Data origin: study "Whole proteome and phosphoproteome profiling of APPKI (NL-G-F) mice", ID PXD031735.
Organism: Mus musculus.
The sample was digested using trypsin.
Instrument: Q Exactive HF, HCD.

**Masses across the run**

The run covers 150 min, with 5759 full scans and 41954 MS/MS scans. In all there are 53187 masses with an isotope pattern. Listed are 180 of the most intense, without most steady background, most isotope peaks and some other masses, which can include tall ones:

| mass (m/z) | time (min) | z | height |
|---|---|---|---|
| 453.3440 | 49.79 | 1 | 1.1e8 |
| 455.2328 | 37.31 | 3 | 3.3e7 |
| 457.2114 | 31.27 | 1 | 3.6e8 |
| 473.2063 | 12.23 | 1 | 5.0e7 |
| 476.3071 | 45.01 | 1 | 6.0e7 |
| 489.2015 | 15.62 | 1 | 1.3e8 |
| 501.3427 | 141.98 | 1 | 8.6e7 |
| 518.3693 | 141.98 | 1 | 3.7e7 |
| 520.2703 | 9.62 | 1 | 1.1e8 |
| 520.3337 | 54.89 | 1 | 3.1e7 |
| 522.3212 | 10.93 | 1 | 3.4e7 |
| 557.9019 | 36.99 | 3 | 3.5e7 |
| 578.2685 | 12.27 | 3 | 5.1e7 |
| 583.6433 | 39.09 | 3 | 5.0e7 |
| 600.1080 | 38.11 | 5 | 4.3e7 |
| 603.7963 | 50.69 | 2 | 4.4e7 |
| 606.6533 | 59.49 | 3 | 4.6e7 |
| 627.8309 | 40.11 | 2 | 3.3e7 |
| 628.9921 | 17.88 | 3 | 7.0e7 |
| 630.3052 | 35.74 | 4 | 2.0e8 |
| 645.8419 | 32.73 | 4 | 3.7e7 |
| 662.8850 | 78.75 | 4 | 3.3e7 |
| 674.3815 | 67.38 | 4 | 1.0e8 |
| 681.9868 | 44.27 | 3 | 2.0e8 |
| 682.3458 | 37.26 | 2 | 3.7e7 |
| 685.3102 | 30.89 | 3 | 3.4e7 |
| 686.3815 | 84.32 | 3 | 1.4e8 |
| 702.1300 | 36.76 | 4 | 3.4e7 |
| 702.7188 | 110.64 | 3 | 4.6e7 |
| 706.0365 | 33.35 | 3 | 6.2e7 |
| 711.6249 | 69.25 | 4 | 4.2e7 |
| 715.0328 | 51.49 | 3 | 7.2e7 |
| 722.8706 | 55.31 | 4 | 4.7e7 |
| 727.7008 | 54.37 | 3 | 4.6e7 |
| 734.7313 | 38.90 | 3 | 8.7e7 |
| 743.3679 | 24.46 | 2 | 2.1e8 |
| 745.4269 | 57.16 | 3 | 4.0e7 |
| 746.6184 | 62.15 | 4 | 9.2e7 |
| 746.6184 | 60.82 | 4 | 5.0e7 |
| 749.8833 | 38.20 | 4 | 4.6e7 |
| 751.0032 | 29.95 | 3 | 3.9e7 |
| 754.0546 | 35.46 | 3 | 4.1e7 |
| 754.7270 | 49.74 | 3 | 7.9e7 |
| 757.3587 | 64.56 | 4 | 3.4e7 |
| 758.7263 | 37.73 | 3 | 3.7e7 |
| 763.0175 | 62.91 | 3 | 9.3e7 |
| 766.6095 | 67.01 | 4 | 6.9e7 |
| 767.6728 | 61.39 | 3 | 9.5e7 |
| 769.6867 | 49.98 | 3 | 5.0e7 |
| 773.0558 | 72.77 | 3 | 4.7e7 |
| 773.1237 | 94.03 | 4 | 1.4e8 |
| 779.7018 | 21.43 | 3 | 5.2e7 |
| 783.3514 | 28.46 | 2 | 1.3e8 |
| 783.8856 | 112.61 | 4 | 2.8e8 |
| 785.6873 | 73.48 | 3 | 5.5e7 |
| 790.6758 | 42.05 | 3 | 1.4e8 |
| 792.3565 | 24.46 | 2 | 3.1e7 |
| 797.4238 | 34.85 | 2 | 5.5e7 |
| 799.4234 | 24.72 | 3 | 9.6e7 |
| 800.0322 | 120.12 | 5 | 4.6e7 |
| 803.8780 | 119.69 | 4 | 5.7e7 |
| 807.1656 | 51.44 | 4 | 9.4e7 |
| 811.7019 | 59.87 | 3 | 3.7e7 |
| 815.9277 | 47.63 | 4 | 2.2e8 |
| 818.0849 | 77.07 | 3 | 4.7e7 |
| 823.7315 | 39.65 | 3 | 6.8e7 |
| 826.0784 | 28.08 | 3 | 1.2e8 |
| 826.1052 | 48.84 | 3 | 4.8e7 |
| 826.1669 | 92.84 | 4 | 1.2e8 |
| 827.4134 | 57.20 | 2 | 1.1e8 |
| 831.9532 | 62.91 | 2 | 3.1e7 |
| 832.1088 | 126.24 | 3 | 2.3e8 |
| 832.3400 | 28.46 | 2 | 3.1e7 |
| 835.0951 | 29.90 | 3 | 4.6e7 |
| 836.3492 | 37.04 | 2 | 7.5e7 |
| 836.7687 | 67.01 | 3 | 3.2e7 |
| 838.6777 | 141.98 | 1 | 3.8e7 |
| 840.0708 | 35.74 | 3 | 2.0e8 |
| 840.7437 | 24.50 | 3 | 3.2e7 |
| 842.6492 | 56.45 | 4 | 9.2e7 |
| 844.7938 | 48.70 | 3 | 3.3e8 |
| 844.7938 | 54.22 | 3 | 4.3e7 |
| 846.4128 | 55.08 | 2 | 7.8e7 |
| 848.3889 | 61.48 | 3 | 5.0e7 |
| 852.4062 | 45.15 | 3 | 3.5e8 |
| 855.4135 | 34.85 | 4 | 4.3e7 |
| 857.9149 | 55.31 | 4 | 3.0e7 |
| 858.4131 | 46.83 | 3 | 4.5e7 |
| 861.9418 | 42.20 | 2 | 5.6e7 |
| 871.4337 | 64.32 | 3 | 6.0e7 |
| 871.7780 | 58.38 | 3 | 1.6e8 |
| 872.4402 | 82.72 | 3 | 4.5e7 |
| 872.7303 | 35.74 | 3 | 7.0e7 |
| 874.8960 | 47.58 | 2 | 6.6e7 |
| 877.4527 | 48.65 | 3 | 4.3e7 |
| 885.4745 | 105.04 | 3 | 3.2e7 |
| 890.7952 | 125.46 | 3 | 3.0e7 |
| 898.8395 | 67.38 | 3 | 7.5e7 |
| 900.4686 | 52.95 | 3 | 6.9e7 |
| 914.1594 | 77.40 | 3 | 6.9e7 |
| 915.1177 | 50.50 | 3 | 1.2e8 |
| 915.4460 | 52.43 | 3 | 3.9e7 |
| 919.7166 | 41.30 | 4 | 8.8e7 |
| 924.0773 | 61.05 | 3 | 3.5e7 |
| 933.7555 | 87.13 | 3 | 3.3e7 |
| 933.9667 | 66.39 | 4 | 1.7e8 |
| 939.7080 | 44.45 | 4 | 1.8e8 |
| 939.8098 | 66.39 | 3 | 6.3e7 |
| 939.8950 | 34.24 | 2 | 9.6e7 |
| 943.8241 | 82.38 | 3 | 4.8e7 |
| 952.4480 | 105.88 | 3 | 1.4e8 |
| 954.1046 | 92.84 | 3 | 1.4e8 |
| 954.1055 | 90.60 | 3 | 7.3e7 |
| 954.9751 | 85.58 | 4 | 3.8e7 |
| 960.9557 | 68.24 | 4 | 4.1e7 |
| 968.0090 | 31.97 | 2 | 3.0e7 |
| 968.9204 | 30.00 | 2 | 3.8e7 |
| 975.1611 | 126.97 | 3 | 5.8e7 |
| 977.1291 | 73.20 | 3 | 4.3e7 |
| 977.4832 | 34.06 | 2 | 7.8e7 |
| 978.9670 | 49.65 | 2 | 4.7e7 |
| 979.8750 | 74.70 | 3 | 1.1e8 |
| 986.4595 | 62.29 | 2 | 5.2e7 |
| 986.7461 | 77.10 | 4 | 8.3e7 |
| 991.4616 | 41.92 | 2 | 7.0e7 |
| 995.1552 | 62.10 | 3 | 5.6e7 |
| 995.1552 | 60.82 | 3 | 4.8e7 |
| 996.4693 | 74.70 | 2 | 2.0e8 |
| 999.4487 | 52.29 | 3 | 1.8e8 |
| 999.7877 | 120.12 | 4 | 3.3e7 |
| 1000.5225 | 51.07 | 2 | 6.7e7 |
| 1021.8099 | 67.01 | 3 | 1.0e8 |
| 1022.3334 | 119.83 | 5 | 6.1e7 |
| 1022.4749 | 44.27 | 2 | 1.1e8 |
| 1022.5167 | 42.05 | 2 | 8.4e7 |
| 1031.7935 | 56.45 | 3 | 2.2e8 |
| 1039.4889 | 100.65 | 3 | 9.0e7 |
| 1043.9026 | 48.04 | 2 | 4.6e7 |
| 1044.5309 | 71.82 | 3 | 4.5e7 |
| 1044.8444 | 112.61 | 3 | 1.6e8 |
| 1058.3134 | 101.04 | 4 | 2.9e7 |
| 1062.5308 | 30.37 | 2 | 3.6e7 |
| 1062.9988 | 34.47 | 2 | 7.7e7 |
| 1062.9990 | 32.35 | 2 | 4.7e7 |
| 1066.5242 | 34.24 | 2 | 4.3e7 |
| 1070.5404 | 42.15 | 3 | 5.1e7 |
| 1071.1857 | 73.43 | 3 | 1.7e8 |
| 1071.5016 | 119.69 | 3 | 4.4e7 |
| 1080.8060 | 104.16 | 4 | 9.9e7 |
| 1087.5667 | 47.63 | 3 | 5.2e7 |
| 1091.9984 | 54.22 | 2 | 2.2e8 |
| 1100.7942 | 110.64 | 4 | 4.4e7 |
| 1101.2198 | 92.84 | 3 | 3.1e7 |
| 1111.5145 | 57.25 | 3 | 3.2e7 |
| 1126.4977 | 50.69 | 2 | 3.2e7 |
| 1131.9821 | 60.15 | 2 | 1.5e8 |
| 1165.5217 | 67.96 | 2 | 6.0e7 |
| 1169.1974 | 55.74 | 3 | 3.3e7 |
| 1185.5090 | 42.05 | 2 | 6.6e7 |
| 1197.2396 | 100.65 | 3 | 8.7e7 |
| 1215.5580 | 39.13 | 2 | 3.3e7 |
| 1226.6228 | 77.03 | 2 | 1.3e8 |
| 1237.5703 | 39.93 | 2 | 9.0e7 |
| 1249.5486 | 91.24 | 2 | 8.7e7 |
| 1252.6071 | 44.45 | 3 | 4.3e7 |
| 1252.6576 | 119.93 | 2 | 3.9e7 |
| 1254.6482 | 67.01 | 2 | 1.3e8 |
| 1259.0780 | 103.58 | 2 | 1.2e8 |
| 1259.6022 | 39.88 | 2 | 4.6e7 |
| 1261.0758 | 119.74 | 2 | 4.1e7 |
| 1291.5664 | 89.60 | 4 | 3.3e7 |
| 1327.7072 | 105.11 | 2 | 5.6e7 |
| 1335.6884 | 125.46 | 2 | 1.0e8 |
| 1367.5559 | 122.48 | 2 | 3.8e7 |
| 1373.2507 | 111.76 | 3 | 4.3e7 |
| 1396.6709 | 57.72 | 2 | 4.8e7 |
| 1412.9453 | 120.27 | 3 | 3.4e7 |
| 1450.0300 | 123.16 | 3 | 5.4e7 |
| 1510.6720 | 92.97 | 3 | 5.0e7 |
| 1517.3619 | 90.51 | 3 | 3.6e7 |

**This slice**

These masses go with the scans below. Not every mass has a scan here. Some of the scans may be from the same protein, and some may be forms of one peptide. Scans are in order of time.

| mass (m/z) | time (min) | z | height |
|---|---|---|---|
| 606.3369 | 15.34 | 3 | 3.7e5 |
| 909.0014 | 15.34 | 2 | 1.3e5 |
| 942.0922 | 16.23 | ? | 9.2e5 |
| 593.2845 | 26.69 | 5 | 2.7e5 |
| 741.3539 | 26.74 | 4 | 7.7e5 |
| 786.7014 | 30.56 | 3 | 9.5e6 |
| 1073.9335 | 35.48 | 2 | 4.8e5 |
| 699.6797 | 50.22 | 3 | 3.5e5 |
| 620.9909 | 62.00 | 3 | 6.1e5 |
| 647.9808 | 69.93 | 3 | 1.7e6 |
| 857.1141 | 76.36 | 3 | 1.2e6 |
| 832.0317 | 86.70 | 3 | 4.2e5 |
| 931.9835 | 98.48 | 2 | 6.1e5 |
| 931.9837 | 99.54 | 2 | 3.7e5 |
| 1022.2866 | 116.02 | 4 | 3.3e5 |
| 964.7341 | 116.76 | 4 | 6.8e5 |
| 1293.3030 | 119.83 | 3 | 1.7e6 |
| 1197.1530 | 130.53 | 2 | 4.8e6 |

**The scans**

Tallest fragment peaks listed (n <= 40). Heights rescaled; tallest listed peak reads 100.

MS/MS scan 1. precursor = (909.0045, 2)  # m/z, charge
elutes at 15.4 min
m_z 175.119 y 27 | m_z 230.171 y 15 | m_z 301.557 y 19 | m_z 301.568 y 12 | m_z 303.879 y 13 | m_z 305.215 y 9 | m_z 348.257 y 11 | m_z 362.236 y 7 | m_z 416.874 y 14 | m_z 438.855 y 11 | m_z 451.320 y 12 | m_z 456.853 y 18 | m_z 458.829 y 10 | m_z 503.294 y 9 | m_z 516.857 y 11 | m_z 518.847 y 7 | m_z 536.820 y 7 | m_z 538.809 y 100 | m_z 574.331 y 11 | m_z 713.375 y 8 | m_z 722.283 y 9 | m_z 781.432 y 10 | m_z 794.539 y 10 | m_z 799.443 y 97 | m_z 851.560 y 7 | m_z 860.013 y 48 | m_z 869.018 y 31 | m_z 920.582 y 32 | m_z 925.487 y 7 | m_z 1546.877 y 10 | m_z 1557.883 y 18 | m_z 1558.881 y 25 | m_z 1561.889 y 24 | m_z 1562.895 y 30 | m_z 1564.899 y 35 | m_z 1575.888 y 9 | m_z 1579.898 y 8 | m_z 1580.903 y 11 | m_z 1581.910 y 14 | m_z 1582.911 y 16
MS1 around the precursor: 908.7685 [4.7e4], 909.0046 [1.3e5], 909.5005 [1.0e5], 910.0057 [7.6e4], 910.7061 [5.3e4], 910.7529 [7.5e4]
Ranking: {"[TMTpro]-GK[TMTpro]GS[Phospho]PQAQTVR": "very high, 99%"}
Source protein: Isoform 12 of Potassium voltage-gated channel subfamily KQT member 2 (Kcnq2, Q9Z351-12) (or a close relative)
Annotation: {"y1": 175.119, "y4": 503.294, "y5": 574.331, "y7": 799.443, "b1": 362.236, "b2": 794.539, "b3": 851.560, "y7-H2O": 781.432, "y9-H3PO4": 925.487, "b4-H3PO4": 920.582, "b8-NH3++": 713.375, "parent-H3PO4++": 860.013, "whole tag": 305.215}

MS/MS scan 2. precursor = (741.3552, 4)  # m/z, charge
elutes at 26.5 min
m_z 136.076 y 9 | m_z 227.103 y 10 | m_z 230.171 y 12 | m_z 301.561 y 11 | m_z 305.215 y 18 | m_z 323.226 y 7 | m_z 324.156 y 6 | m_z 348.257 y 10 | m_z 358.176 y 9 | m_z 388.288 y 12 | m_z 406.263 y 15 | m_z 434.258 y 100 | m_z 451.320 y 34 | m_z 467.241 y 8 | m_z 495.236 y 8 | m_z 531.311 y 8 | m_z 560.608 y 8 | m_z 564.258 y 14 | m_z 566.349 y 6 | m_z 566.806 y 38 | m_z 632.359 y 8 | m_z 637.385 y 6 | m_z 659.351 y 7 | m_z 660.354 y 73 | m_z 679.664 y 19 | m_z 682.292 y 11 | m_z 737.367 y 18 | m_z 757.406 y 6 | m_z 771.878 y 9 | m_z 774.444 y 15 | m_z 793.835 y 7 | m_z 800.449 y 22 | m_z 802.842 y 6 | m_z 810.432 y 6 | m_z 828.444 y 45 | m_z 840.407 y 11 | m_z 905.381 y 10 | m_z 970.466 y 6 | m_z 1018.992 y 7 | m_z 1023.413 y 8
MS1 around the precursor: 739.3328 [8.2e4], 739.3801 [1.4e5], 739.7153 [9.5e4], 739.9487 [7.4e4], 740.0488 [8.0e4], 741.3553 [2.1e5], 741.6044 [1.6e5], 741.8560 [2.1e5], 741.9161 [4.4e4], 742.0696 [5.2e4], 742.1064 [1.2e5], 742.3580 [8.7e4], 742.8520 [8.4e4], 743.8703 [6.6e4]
Ranking: {"[TMTpro]-EPEPAPPYHS[Phospho]PEDSRDHADK[TMTpro]": "very high, 99%"}
Source protein: Isoform 12 of Potassium voltage-gated channel subfamily KQT member 2 (Kcnq2, Q9Z351-12) (or a close relative)
Annotation: {"y1": 451.320, "y2": 566.349, "y3": 637.385, "y4": 774.444, "y7++": 566.806, "y10++": 737.367, "b1": 434.258, "b2": 531.311, "b3": 660.354, "b4": 757.406, "b5": 828.444, "y11-H3PO4++": 771.878, "y12-H3PO4++": 840.407, "y14-H3PO4++": 970.466, "y15-H3PO4++": 1018.992, "b5-H2O": 810.432, "a1": 406.263, "a3": 632.359, "a5": 800.449, "int(PE)": 227.103, "int(PEP)": 324.156, "int(PPY)": 358.176, "int(PPYH)": 495.236, "imm(Y)": 136.076, "whole tag": 305.215}

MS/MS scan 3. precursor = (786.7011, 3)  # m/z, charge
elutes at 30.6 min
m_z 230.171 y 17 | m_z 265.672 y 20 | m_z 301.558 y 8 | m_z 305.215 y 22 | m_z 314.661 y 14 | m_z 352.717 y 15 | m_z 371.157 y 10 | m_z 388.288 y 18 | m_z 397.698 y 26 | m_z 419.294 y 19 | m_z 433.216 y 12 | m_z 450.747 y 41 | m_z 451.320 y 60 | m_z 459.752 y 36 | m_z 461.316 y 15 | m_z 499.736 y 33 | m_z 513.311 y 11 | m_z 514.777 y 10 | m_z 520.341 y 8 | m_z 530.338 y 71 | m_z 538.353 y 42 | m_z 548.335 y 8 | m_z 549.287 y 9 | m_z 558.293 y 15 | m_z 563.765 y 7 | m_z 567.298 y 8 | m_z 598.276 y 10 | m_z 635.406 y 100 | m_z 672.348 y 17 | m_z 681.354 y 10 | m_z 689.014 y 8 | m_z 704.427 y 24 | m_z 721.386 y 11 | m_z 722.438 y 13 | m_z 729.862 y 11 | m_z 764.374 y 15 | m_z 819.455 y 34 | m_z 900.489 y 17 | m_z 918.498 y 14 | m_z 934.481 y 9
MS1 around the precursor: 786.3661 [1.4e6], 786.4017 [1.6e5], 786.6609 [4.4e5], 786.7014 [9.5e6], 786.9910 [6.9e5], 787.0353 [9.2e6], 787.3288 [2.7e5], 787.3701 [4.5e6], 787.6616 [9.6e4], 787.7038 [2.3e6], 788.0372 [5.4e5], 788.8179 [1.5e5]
Ranking: {"[TMTpro]-RS[Phospho]PSADQSLDDS[Phospho]PSK[TMTpro]": "very high, 98%"}
Source protein: Isoform 12 of Potassium voltage-gated channel subfamily KQT member 2 (Kcnq2, Q9Z351-12) (or a close relative)
Annotation: {"y1": 451.320, "y2": 538.353, "y3": 635.406, "b1": 461.316, "b2++": 314.661, "b6++": 499.736, "b7++": 563.765, "y2-H2O": 520.341, "y4-H3PO4": 704.427, "y4-H3PO4++": 352.717, "y5-H3PO4": 819.455, "y6-H3PO4": 934.481, "b2-H3PO4": 530.338, "b2-H3PO4++": 265.672, "b4-H2O++": 397.698, "b5-H2O++": 433.216, "b6-H3PO4": 900.489, "b6-H3PO4++": 450.747, "b7-H3PO4++": 514.777, "b8-H3PO4++": 558.293, "b8-H2O++": 598.276, "b10-H3PO4++": 672.348, "b11-H3PO4++": 729.862, "int(PSAD)": 371.157, "whole tag": 305.215}

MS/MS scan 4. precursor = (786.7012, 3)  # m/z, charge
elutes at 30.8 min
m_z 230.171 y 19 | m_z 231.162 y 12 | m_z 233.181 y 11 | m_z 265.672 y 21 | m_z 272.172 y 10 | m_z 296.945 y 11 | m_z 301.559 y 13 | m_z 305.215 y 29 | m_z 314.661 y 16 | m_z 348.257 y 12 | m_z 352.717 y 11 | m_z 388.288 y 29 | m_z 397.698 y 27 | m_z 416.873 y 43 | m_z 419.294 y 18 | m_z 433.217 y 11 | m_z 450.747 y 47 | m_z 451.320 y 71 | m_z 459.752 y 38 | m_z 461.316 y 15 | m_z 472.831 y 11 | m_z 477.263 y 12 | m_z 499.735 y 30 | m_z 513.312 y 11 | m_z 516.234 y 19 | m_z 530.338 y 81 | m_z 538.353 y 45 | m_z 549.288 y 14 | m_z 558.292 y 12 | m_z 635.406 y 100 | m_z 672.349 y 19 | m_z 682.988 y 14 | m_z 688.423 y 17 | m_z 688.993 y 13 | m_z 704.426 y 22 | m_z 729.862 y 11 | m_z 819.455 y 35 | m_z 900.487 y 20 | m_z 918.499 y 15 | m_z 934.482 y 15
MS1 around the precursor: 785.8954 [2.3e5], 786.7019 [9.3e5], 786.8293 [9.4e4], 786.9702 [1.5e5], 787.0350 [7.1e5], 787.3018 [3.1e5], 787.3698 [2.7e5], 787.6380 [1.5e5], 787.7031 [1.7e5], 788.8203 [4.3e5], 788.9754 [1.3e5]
Same precursor as scan 3 and at about the same time. Shared peaks include that scan's b1, b2++, b6++, y1, y2 and y3.
Ranking: {"[TMTpro]-RS[Phospho]PSADQSLDDS[Phospho]PSK[TMTpro]": "very high, 98%"}
Source protein: Isoform 12 of Potassium voltage-gated channel subfamily KQT member 2 (Kcnq2, Q9Z351-12) (or a close relative)
Annotation: {"y1": 451.320, "y2": 538.353, "y3": 635.406, "b1": 461.316, "b1++": 231.162, "b2++": 314.661, "b6++": 499.735, "y4-H3PO4": 704.426, "y4-H3PO4++": 352.717, "y5-H3PO4": 819.455, "y6-H3PO4": 934.482, "b2-H3PO4": 530.338, "b2-H3PO4++": 265.672, "b4-H2O++": 397.698, "b5-H2O++": 433.217, "b6-H3PO4": 900.487, "b6-H3PO4++": 450.747, "b8-H3PO4++": 558.292, "b10-H3PO4++": 672.349, "b11-H3PO4++": 729.862, "whole tag": 305.215}

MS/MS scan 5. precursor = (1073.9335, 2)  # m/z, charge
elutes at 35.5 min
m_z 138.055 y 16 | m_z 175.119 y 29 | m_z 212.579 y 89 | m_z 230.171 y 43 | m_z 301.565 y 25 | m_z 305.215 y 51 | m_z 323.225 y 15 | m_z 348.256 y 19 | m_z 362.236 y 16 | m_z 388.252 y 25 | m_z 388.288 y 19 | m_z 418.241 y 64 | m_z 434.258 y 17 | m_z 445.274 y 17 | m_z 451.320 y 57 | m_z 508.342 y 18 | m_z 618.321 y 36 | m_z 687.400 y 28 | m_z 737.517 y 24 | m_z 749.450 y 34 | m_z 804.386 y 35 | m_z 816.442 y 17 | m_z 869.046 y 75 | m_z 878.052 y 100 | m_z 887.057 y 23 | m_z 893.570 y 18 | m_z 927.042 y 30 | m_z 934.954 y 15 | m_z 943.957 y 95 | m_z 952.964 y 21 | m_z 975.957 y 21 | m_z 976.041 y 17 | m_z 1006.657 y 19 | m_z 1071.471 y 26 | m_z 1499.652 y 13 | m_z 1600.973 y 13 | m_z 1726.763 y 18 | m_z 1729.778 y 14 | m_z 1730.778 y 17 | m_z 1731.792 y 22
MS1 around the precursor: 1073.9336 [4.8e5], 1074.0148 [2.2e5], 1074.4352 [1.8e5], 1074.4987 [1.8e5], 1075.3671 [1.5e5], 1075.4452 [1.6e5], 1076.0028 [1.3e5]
Ranking: {"[TMTpro]-M[Oxidation]GLEES[Phospho]S[Phospho]EGEAEGSVR": "high, 90%"}
Source protein: HIRA-interacting protein 3 (Hirip3, Q8BLH7)
Annotation: {"y1": 175.119, "y4": 418.241, "y6": 618.321, "y8": 804.386, "b2-CH4SO": 445.274, "b4-CH4SO": 687.400, "b5-CH4SO": 816.442, "whole tag": 305.215}

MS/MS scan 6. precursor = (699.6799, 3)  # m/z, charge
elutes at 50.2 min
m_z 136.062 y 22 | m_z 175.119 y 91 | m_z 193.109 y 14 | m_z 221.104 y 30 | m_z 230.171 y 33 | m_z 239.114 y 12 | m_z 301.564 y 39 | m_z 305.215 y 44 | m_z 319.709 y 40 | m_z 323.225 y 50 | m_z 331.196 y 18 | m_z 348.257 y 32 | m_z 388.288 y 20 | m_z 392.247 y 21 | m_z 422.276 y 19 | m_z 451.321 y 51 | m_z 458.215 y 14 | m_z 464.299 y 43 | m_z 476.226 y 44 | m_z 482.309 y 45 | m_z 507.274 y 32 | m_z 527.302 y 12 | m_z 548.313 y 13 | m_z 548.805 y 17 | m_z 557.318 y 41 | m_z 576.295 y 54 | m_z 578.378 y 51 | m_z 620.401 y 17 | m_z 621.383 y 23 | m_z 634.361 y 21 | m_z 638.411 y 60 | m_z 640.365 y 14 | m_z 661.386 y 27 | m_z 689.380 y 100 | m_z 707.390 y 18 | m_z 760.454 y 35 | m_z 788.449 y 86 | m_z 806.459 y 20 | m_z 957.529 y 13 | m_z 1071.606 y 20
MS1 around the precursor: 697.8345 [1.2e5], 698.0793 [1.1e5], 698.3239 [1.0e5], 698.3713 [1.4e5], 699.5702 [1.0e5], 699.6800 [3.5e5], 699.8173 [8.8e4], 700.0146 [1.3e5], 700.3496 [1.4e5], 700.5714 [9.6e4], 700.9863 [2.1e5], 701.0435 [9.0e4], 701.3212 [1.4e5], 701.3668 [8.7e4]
Ranking: {"[TMTpro]-SDS[Phospho]LVPGTHT[Phospho]PPIRR": "moderate, 70%", "[TMTpro]-SDS[Phospho]LVPGT[Phospho]HTPPIRR": "very low, 25%"}
Same sequence; the site is what is uncertain.
Source protein: Phosphatase and actin regulator 1 (Phactr1, Q2M3X8)
Annotation for the first candidate: {"y1": 175.119, "y5": 638.411, "y5++": 319.709, "b1": 392.247, "b2": 507.274, "y5-NH3": 621.383, "y10-H3PO4++": 557.318, "b3-H3PO4": 576.295, "b4-H3PO4": 689.380, "b5-H3PO4": 788.449, "int(TH-H2O)": 221.104, "int(TH)": 239.114, "int(PPIR)": 464.299, "whole tag": 305.215}

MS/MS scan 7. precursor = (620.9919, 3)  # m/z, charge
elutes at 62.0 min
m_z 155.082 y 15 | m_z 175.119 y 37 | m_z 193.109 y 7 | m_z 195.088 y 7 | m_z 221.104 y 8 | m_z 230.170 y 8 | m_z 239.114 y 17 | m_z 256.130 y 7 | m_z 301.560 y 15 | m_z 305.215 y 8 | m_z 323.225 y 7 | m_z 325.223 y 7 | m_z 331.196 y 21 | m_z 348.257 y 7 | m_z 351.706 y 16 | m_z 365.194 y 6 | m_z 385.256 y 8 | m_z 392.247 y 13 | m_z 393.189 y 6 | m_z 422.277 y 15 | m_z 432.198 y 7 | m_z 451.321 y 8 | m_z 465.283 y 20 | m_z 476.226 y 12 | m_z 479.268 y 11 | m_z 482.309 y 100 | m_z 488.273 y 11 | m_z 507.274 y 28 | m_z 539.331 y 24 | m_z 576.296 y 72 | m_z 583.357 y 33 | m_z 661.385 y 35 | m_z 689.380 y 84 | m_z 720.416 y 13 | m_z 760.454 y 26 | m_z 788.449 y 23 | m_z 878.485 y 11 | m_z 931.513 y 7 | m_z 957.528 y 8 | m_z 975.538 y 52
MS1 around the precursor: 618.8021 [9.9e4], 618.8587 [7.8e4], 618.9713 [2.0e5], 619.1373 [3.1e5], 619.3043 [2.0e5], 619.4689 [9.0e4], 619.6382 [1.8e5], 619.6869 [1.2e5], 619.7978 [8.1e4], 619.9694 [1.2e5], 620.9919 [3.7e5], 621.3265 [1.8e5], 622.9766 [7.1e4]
Ranking: {"[TMTpro]-SDS[Phospho]LVPGTHTPPIR": "very high, 99%"}
Source protein: Phosphatase and actin regulator 1 (Phactr1, Q2M3X8)
Annotation: {"y1": 175.119, "y3": 385.256, "y4": 482.309, "y5": 583.357, "y6": 720.416, "y8": 878.485, "y9": 975.538, "y9++": 488.273, "b1": 392.247, "b2": 507.274, "y4-NH3": 465.283, "y6-H2O++": 351.706, "y9-H2O": 957.528, "y9-H2O++": 479.268, "b3-H3PO4": 576.296, "b4-H3PO4": 689.380, "b5-H3PO4": 788.449, "int(PG)": 155.082, "int(TH-H2O)": 221.104, "int(TH)": 239.114, "int(PGT)": 256.130, "int(PGTH)": 393.189, "whole tag": 305.215}

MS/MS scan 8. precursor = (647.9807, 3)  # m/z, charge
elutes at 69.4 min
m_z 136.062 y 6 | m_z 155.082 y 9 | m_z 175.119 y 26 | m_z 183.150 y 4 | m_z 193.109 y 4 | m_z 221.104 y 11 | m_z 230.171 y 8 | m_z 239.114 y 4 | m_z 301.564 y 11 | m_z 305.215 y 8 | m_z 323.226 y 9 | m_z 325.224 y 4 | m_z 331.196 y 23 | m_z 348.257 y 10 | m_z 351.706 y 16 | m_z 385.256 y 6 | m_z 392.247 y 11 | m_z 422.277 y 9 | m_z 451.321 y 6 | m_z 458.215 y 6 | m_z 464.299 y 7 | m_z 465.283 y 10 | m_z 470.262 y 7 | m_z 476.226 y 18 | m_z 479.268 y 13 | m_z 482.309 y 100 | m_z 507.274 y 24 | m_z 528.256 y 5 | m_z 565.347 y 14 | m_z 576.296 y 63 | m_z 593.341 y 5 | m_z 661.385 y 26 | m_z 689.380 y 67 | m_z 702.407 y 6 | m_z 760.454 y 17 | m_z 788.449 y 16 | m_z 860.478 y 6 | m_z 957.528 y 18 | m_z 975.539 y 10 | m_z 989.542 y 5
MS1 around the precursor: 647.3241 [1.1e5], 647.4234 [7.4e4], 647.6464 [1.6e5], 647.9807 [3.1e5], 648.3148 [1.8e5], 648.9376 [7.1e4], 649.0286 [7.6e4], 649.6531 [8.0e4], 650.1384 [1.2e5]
Ranking: {"[TMTpro]-SDS[Phospho]LVPGTHT[Phospho]PPIR with an M+1 precursor": "high, 95%"}
Source protein: Phosphatase and actin regulator 1 (Phactr1, Q2M3X8)
Annotation: {"y1": 175.119, "y3": 385.256, "y4": 482.309, "y9++": 528.256, "b1": 392.247, "b2": 507.274, "y4-H2O": 464.299, "y4-NH3": 465.283, "y5-H3PO4": 565.347, "y6-H3PO4": 702.407, "y6-H3PO4++": 351.706, "y8-H3PO4": 860.478, "y9-H3PO4": 957.528, "y9-H3PO4++": 479.268, "b3-H3PO4": 576.296, "b4-H3PO4": 689.380, "b5-H3PO4": 788.449, "int(PG)": 155.082, "int(TH-H2O)": 221.104, "int(TH)": 239.114, "whole tag": 305.215}

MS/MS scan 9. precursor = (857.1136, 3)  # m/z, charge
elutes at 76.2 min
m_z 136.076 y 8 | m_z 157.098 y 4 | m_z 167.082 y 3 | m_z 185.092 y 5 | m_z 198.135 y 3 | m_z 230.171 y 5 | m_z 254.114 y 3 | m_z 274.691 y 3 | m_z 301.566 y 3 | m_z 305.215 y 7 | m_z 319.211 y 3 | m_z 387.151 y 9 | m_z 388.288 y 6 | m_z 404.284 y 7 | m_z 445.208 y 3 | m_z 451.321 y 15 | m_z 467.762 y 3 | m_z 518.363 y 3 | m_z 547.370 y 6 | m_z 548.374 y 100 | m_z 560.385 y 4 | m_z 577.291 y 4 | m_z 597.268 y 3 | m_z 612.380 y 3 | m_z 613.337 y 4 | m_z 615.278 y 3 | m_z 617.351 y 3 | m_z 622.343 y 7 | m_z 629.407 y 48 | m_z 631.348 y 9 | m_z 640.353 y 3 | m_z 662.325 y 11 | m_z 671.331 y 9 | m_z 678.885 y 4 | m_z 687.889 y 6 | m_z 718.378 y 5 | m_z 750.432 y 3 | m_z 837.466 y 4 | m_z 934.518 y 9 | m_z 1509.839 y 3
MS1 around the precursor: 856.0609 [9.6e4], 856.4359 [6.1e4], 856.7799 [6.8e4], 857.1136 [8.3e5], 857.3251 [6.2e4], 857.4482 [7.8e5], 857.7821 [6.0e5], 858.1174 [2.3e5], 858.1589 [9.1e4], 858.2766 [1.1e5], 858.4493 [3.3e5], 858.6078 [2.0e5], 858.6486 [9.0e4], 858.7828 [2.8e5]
Ranking: {"[TMTpro]-VRS[Phospho]PPSYSTLYPSSDPK[TMTpro]": "low, 60%", "[TMTpro]-VRSPPSYST[Phospho]LYPSSDPK[TMTpro]": "very low, 15%", "[TMTpro]-VRSPPSYS[Phospho]TLYPSSDPK[TMTpro]": "very low, 15%", "[TMTpro]-VRSPPS[Phospho]YSTLYPSSDPK[TMTpro]": "very low, 5%"}
Same sequence; the site is what is uncertain.
Source protein: Synaptopodin (Synpo, Q8CC35)
Annotation for the first candidate: {"y1": 451.321, "y2": 548.374, "y2++": 274.691, "y4": 750.432, "y5": 837.466, "y6": 934.518, "y6++": 467.762, "b1": 404.284, "b2": 560.385, "b3-H3PO4": 629.407, "b7-H2O++": 577.291, "b9-H3PO4++": 631.348, "b9-H2O++": 671.331, "b10-H3PO4++": 687.889, "int(PS-CO)": 157.098, "int(PS-H2O)": 167.082, "int(PS)": 185.092, "int(PSSD)": 387.151, "int(PPSY)": 445.208, "imm(Y)": 136.076, "whole tag": 305.215}

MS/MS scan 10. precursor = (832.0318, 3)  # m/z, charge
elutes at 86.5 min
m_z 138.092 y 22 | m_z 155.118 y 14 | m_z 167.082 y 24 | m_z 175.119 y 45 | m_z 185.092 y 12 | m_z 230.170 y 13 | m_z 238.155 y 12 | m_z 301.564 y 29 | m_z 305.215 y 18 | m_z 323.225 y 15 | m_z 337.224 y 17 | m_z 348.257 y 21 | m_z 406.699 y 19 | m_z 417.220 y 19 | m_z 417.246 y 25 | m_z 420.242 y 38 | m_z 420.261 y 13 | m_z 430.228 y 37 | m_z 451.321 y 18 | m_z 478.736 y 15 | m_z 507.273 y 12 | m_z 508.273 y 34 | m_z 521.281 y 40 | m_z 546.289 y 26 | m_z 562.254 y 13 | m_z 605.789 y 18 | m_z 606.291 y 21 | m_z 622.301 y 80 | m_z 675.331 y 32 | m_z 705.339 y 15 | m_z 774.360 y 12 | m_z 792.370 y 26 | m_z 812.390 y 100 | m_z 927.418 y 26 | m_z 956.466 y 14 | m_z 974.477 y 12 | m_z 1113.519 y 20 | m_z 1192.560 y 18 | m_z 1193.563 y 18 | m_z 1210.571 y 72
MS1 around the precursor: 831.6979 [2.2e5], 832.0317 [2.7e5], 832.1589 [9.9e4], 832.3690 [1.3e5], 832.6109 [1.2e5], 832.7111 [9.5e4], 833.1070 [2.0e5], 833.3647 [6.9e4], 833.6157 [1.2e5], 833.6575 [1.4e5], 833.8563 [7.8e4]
Ranking: {"[TMTpro]-DSDT[Phospho]SIS[Phospho]IPSVDHEELER with an M+1 precursor": "low, 50%", "[TMTpro]-DSDTS[Phospho]IS[Phospho]IPSVDHEELER with an M+1 precursor": "low, 45%"}
Same sequence; the site is what is uncertain.
Source protein: Isoform 12 of Potassium voltage-gated channel subfamily KQT member 2 (Kcnq2, Q9Z351-12) (or a close relative)
Annotation for the first candidate: {"y1": 175.119, "y3": 417.246, "y4": 546.289, "y5": 675.331, "y6": 812.390, "y6++": 406.699, "y7": 927.418, "y9": 1113.519, "y10": 1210.571, "y10++": 605.789, "b1": 420.242, "b2": 507.273, "b3": 622.301, "y10-H2O": 1192.560, "b4-H3PO4": 705.339, "b5-H3PO4": 792.370, "int(PS-H2O)": 167.082, "int(PS)": 185.092, "whole tag": 305.215, "b2 isotope": 508.273, "y10++ isotope": 606.291, "y10-H2O isotope": 1193.563}

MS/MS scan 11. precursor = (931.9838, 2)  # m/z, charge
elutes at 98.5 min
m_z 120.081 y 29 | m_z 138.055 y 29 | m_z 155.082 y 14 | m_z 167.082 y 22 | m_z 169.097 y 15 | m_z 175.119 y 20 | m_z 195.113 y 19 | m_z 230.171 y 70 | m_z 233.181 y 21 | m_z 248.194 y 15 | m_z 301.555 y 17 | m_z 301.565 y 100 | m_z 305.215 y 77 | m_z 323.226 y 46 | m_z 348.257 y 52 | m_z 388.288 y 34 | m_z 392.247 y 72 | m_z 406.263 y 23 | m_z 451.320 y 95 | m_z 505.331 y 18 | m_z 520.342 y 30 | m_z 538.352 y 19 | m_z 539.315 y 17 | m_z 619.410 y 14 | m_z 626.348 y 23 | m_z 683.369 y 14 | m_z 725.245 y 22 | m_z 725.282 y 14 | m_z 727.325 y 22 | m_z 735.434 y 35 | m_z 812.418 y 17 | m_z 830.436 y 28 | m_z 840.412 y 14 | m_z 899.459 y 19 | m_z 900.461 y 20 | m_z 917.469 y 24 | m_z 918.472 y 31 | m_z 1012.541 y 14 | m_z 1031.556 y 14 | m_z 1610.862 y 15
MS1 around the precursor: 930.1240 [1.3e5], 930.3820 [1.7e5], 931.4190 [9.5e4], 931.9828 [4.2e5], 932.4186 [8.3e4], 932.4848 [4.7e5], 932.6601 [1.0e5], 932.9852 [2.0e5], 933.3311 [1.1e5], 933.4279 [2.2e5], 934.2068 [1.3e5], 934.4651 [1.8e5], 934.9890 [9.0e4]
Ranking: {"[TMTpro]-SFSGFSIS[Phospho]QSK[TMTpro]": "moderate, 70%", "[TMTpro]-SFSGFSISQS[Phospho]K[TMTpro]": "very low, 25%"}
Same sequence; the site is what is uncertain.
Source protein: Isoform 12 of Potassium voltage-gated channel subfamily KQT member 2 (Kcnq2, Q9Z351-12) (or a close relative)
Annotation for the first candidate: {"y1": 451.320, "y2": 538.352, "b1": 392.247, "b2": 539.315, "b3": 626.348, "b4": 683.369, "b5": 830.436, "b6": 917.469, "y2-H2O": 520.342, "y4-H3PO4": 735.434, "b6-H2O": 899.459, "b7-H2O": 1012.541, "imm(F)": 120.081, "whole tag": 305.215, "b6-H2O isotope": 900.461}

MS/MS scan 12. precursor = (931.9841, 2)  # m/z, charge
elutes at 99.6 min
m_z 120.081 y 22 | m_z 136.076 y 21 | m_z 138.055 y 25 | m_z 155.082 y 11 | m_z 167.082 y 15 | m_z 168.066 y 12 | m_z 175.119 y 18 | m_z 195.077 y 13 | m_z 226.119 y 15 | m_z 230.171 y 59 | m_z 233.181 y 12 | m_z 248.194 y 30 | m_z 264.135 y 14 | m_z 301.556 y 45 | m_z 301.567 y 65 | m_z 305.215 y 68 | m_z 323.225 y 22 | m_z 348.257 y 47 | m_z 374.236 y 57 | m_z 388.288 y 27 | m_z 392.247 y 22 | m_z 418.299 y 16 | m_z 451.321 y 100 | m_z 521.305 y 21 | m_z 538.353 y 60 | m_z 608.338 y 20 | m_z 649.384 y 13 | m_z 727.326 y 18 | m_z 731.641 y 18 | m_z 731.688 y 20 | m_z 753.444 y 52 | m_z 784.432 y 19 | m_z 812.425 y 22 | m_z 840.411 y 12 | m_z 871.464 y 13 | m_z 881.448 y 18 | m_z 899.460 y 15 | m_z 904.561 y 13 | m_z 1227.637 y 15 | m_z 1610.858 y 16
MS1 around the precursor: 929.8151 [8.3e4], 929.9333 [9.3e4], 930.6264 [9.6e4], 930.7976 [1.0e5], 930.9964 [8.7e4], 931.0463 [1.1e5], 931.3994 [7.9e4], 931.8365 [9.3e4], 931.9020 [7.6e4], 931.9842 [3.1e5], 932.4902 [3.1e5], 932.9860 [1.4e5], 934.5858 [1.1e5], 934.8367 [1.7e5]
Ranking: {"[TMTpro]-SFS[Phospho]GFSISQSK[TMTpro]": "low, 60%", "[TMTpro]-S[Phospho]FSGFSISQSK[TMTpro]": "very low, 35%"}
Same sequence; the site is what is uncertain.
Source protein: Isoform 12 of Potassium voltage-gated channel subfamily KQT member 2 (Kcnq2, Q9Z351-12) (or a close relative)
Annotation for the first candidate: {"y1": 451.321, "y2": 538.353, "y4": 753.444, "b1": 392.247, "y3-NH3": 649.384, "b2-H2O": 521.305, "b3-H3PO4": 608.338, "b5-H3PO4": 812.425, "b6-H3PO4": 899.460, "b9-H3PO4": 1227.637, "imm(F)": 120.081, "whole tag": 305.215}

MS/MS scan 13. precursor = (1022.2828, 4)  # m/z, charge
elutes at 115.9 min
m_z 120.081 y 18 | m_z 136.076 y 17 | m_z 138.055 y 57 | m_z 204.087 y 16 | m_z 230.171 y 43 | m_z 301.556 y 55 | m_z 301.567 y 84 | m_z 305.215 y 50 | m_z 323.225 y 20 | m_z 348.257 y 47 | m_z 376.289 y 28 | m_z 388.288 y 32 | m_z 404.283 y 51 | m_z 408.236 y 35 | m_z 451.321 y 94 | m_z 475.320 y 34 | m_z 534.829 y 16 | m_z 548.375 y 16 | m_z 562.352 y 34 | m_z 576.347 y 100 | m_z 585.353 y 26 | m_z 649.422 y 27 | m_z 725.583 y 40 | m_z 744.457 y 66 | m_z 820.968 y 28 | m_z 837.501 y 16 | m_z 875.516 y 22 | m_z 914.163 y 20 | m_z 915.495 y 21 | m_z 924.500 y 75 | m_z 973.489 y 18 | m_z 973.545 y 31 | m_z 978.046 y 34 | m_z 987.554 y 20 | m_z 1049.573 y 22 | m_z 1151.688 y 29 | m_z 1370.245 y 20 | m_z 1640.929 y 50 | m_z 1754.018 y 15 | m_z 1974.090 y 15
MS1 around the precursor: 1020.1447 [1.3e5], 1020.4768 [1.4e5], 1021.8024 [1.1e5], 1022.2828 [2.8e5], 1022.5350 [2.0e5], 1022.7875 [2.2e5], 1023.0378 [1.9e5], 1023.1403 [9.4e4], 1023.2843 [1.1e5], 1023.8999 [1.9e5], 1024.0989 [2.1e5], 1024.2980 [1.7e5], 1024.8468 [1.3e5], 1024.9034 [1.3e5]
Ranking: {"[TMTpro]-VASLS[Phospho]PART[Phospho]PPASLYHGYLPENGVLRPEPTK[TMTpro]": "low, 40%", "[TMTpro]-VASLS[Phospho]PARTPPAS[Phospho]LYHGYLPENGVLRPEPTK[TMTpro]": "very low, 30%", "[TMTpro]-VASLS[Phospho]PARTPPASLY[Phospho]HGYLPENGVLRPEPTK[TMTpro]": "very low, 15%"}
Same sequence; the site is what is uncertain.
Source protein: Synaptopodin (Synpo, Q8CC35)
Annotation for the first candidate: {"y1": 451.321, "y3": 649.422, "y5": 875.516, "y12": 1640.929, "y12++": 820.968, "y13": 1754.018, "y15": 1974.090, "y15++": 987.554, "y22++": 1370.245, "b1": 404.283, "b2": 475.320, "b3": 562.352, "b5-H3PO4": 744.457, "b8-H3PO4++": 534.829, "a1": 376.289, "imm(Y)": 136.076, "whole tag": 305.215}

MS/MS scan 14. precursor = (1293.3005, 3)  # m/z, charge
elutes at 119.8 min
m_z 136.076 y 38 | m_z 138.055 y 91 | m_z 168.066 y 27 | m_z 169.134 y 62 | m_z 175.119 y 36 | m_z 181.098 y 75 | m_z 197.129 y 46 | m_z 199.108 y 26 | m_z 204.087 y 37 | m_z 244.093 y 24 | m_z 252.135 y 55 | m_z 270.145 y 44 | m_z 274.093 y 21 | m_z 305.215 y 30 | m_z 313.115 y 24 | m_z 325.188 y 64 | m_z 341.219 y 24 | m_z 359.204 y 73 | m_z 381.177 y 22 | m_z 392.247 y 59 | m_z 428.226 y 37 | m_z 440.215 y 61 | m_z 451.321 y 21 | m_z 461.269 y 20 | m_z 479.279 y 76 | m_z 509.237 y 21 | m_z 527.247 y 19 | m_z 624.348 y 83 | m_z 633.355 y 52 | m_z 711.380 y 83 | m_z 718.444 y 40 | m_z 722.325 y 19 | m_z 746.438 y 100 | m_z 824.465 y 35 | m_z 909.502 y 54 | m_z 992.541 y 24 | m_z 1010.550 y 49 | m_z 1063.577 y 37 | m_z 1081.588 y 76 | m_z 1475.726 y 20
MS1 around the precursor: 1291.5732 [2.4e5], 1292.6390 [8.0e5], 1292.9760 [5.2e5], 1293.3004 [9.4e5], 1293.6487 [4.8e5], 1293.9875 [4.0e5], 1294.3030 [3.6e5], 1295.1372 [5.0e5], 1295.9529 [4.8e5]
Ranking: {"[TMTpro]-SSPGLYTAPVQDSLQPTAVSPTYSSDISPVS[Phospho]PSR with an M+2 precursor": "low, 50%", "[TMTpro]-SSPGLYTAPVQDSLQ[Deamidated]PTAVSPTYSSDISPVS[Phospho]PSR with an M+1 precursor": "very low, 20%", "[TMTpro]-SSPGLYTAPVQ[Deamidated]DSLQPTAVSPTYSSDISPVS[Phospho]PSR with an M+1 precursor": "very low, 20%"}
Either deamidation, or the instrument picked a heavier isotope.
Source protein: Synaptopodin (Synpo, Q8CC35)
Annotation for the first candidate: {"y1": 175.119, "y3": 359.204, "y6": 722.325, "b1": 392.247, "b2": 479.279, "b4": 633.355, "b5": 746.438, "b6": 909.502, "b7": 1010.550, "b8": 1081.588, "y4-H3PO4": 428.226, "y6-H3PO4": 624.348, "y7-H3PO4": 711.380, "y8-H3PO4": 824.465, "b2-H2O": 461.269, "b7-H2O": 992.541, "b8-H2O": 1063.577, "a5": 718.444, "int(PV-CO)": 169.134, "int(PT-H2O)": 181.098, "int(PV)": 197.129, "int(PT)": 199.108, "int(QD)": 244.093, "int(TAP-H2O)": 252.135, "int(TAP)": 270.145, "int(PVQ)": 325.188, "int(PVQD)": 440.215, "int(PVQDS)": 527.247, "imm(Y)": 136.076, "whole tag": 305.215}

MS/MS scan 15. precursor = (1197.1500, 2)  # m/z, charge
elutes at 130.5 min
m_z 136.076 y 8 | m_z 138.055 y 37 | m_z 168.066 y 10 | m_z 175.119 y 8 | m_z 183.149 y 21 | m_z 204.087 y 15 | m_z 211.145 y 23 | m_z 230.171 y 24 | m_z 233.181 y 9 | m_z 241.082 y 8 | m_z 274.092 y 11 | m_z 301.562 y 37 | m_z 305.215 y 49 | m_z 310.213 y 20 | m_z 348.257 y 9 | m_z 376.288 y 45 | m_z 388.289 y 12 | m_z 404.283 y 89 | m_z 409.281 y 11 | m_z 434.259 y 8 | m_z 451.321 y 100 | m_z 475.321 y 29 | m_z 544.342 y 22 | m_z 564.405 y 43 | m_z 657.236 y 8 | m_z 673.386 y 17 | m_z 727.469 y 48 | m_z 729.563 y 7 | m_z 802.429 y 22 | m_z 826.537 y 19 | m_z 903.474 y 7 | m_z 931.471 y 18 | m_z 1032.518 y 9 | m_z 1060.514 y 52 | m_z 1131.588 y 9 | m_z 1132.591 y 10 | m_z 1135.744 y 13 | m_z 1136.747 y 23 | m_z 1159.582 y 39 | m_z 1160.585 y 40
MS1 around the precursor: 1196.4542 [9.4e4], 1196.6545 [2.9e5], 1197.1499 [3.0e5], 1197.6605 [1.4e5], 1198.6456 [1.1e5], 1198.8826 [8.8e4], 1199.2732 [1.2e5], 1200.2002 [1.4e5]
Ranking: {"[TMTpro]-VAS[Phospho]EEEEVPLVVYLK[TMTpro] with an M+1 precursor": "very low, 30%"}
Source protein: Synaptopodin (Synpo, Q8CC35), if the peptide is right
Annotation: {"y1": 451.321, "y2": 564.405, "y3": 727.469, "y4": 826.537, "y7": 1135.744, "b1": 404.283, "b2": 475.321, "b3-H3PO4": 544.342, "b4-H3PO4": 673.386, "b5-H3PO4": 802.429, "b6-H3PO4": 931.471, "b7-H3PO4": 1060.514, "b8-H3PO4": 1159.582, "a1": 376.288, "int(PL-CO)": 183.149, "int(PL)": 211.145, "int(VPL)": 310.213, "int(VPLV)": 409.281, "imm(Y)": 136.076, "whole tag": 305.215, "y7 isotope": 1136.747, "b8-H3PO4 isotope": 1160.585}

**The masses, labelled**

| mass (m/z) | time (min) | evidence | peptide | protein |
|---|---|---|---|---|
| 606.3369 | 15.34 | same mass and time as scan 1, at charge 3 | [TMTpro]-GK[TMTpro]GS[Phospho]PQAQTVR | Kcnq2 (or a close relative) |
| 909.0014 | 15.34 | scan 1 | [TMTpro]-GK[TMTpro]GS[Phospho]PQAQTVR | Kcnq2 (or a close relative) |
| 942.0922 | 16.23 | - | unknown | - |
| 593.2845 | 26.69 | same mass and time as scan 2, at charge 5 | [TMTpro]-EPEPAPPYHS[Phospho]PEDSRDHADK[TMTpro] | Kcnq2 (or a close relative) |
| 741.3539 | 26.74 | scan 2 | [TMTpro]-EPEPAPPYHS[Phospho]PEDSRDHADK[TMTpro] | Kcnq2 (or a close relative) |
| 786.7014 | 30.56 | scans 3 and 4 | [TMTpro]-RS[Phospho]PSADQSLDDS[Phospho]PSK[TMTpro] | Kcnq2 (or a close relative) |
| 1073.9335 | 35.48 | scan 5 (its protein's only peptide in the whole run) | [TMTpro]-M[Oxidation]GLEES[Phospho]S[Phospho]EGEAEGSVR | Hirip3 (rests on one peptide) |
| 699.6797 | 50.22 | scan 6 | [TMTpro]-SDS[Phospho]LVPGTHT[Phospho]PPIRR (site uncertain) | Phactr1 |
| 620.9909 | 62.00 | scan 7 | [TMTpro]-SDS[Phospho]LVPGTHTPPIR | Phactr1 |
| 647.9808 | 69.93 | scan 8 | [TMTpro]-SDS[Phospho]LVPGTHT[Phospho]PPIR with an M+1 precursor | Phactr1 |
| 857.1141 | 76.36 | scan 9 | [TMTpro]-VRS[Phospho]PPSYSTLYPSSDPK[TMTpro] (site uncertain) | Synpo |
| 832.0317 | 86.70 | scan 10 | [TMTpro]-DSDT[Phospho]SIS[Phospho]IPSVDHEELER with an M+1 precursor (site uncertain) | Kcnq2 (or a close relative) |
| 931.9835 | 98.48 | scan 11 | [TMTpro]-SFSGFSIS[Phospho]QSK[TMTpro] (site uncertain) | Kcnq2 (or a close relative) |
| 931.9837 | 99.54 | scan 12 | [TMTpro]-SFS[Phospho]GFSISQSK[TMTpro] (site uncertain) | Kcnq2 (or a close relative) |
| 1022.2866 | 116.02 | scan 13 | [TMTpro]-VASLS[Phospho]PART[Phospho]PPASLYHGYLPENGVLRPEPTK[TMTpro] (site uncertain) | Synpo |
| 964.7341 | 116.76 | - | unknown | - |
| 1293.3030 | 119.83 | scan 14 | [TMTpro]-SSPGLYTAPVQDSLQPTAVSPTYSSDISPVS[Phospho]PSR with an M+2 precursor (uncertain) | Synpo |
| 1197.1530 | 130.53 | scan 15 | [TMTpro]-VAS[Phospho]EEEEVPLVVYLK[TMTpro] with an M+1 precursor (only a guess) | Synpo, if the peptide is right |

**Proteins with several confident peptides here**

- Scans 1, 2, 3, 4, 10, 11 and 12: 5 peptides of Isoform 12 of Potassium voltage-gated channel subfamily KQT member 2 (Kcnq2, Q9Z351-12). These scans cover residues 454-479, 664-683 and 781-809 of its 870 residues. Each could also come from a close relative.
- Scans 6, 7 and 8: 2 peptides of Phosphatase and actin regulator 1 (Phactr1, Q2M3X8). These scans cover residues 95-109 of its 580 residues.
- Scans 9, 13 and 14: 3 peptides of Synaptopodin (Synpo, Q8CC35). These scans cover residues 565-581, 761-791 and 863-896 of its 929 residues. Scan 15 may belong here too.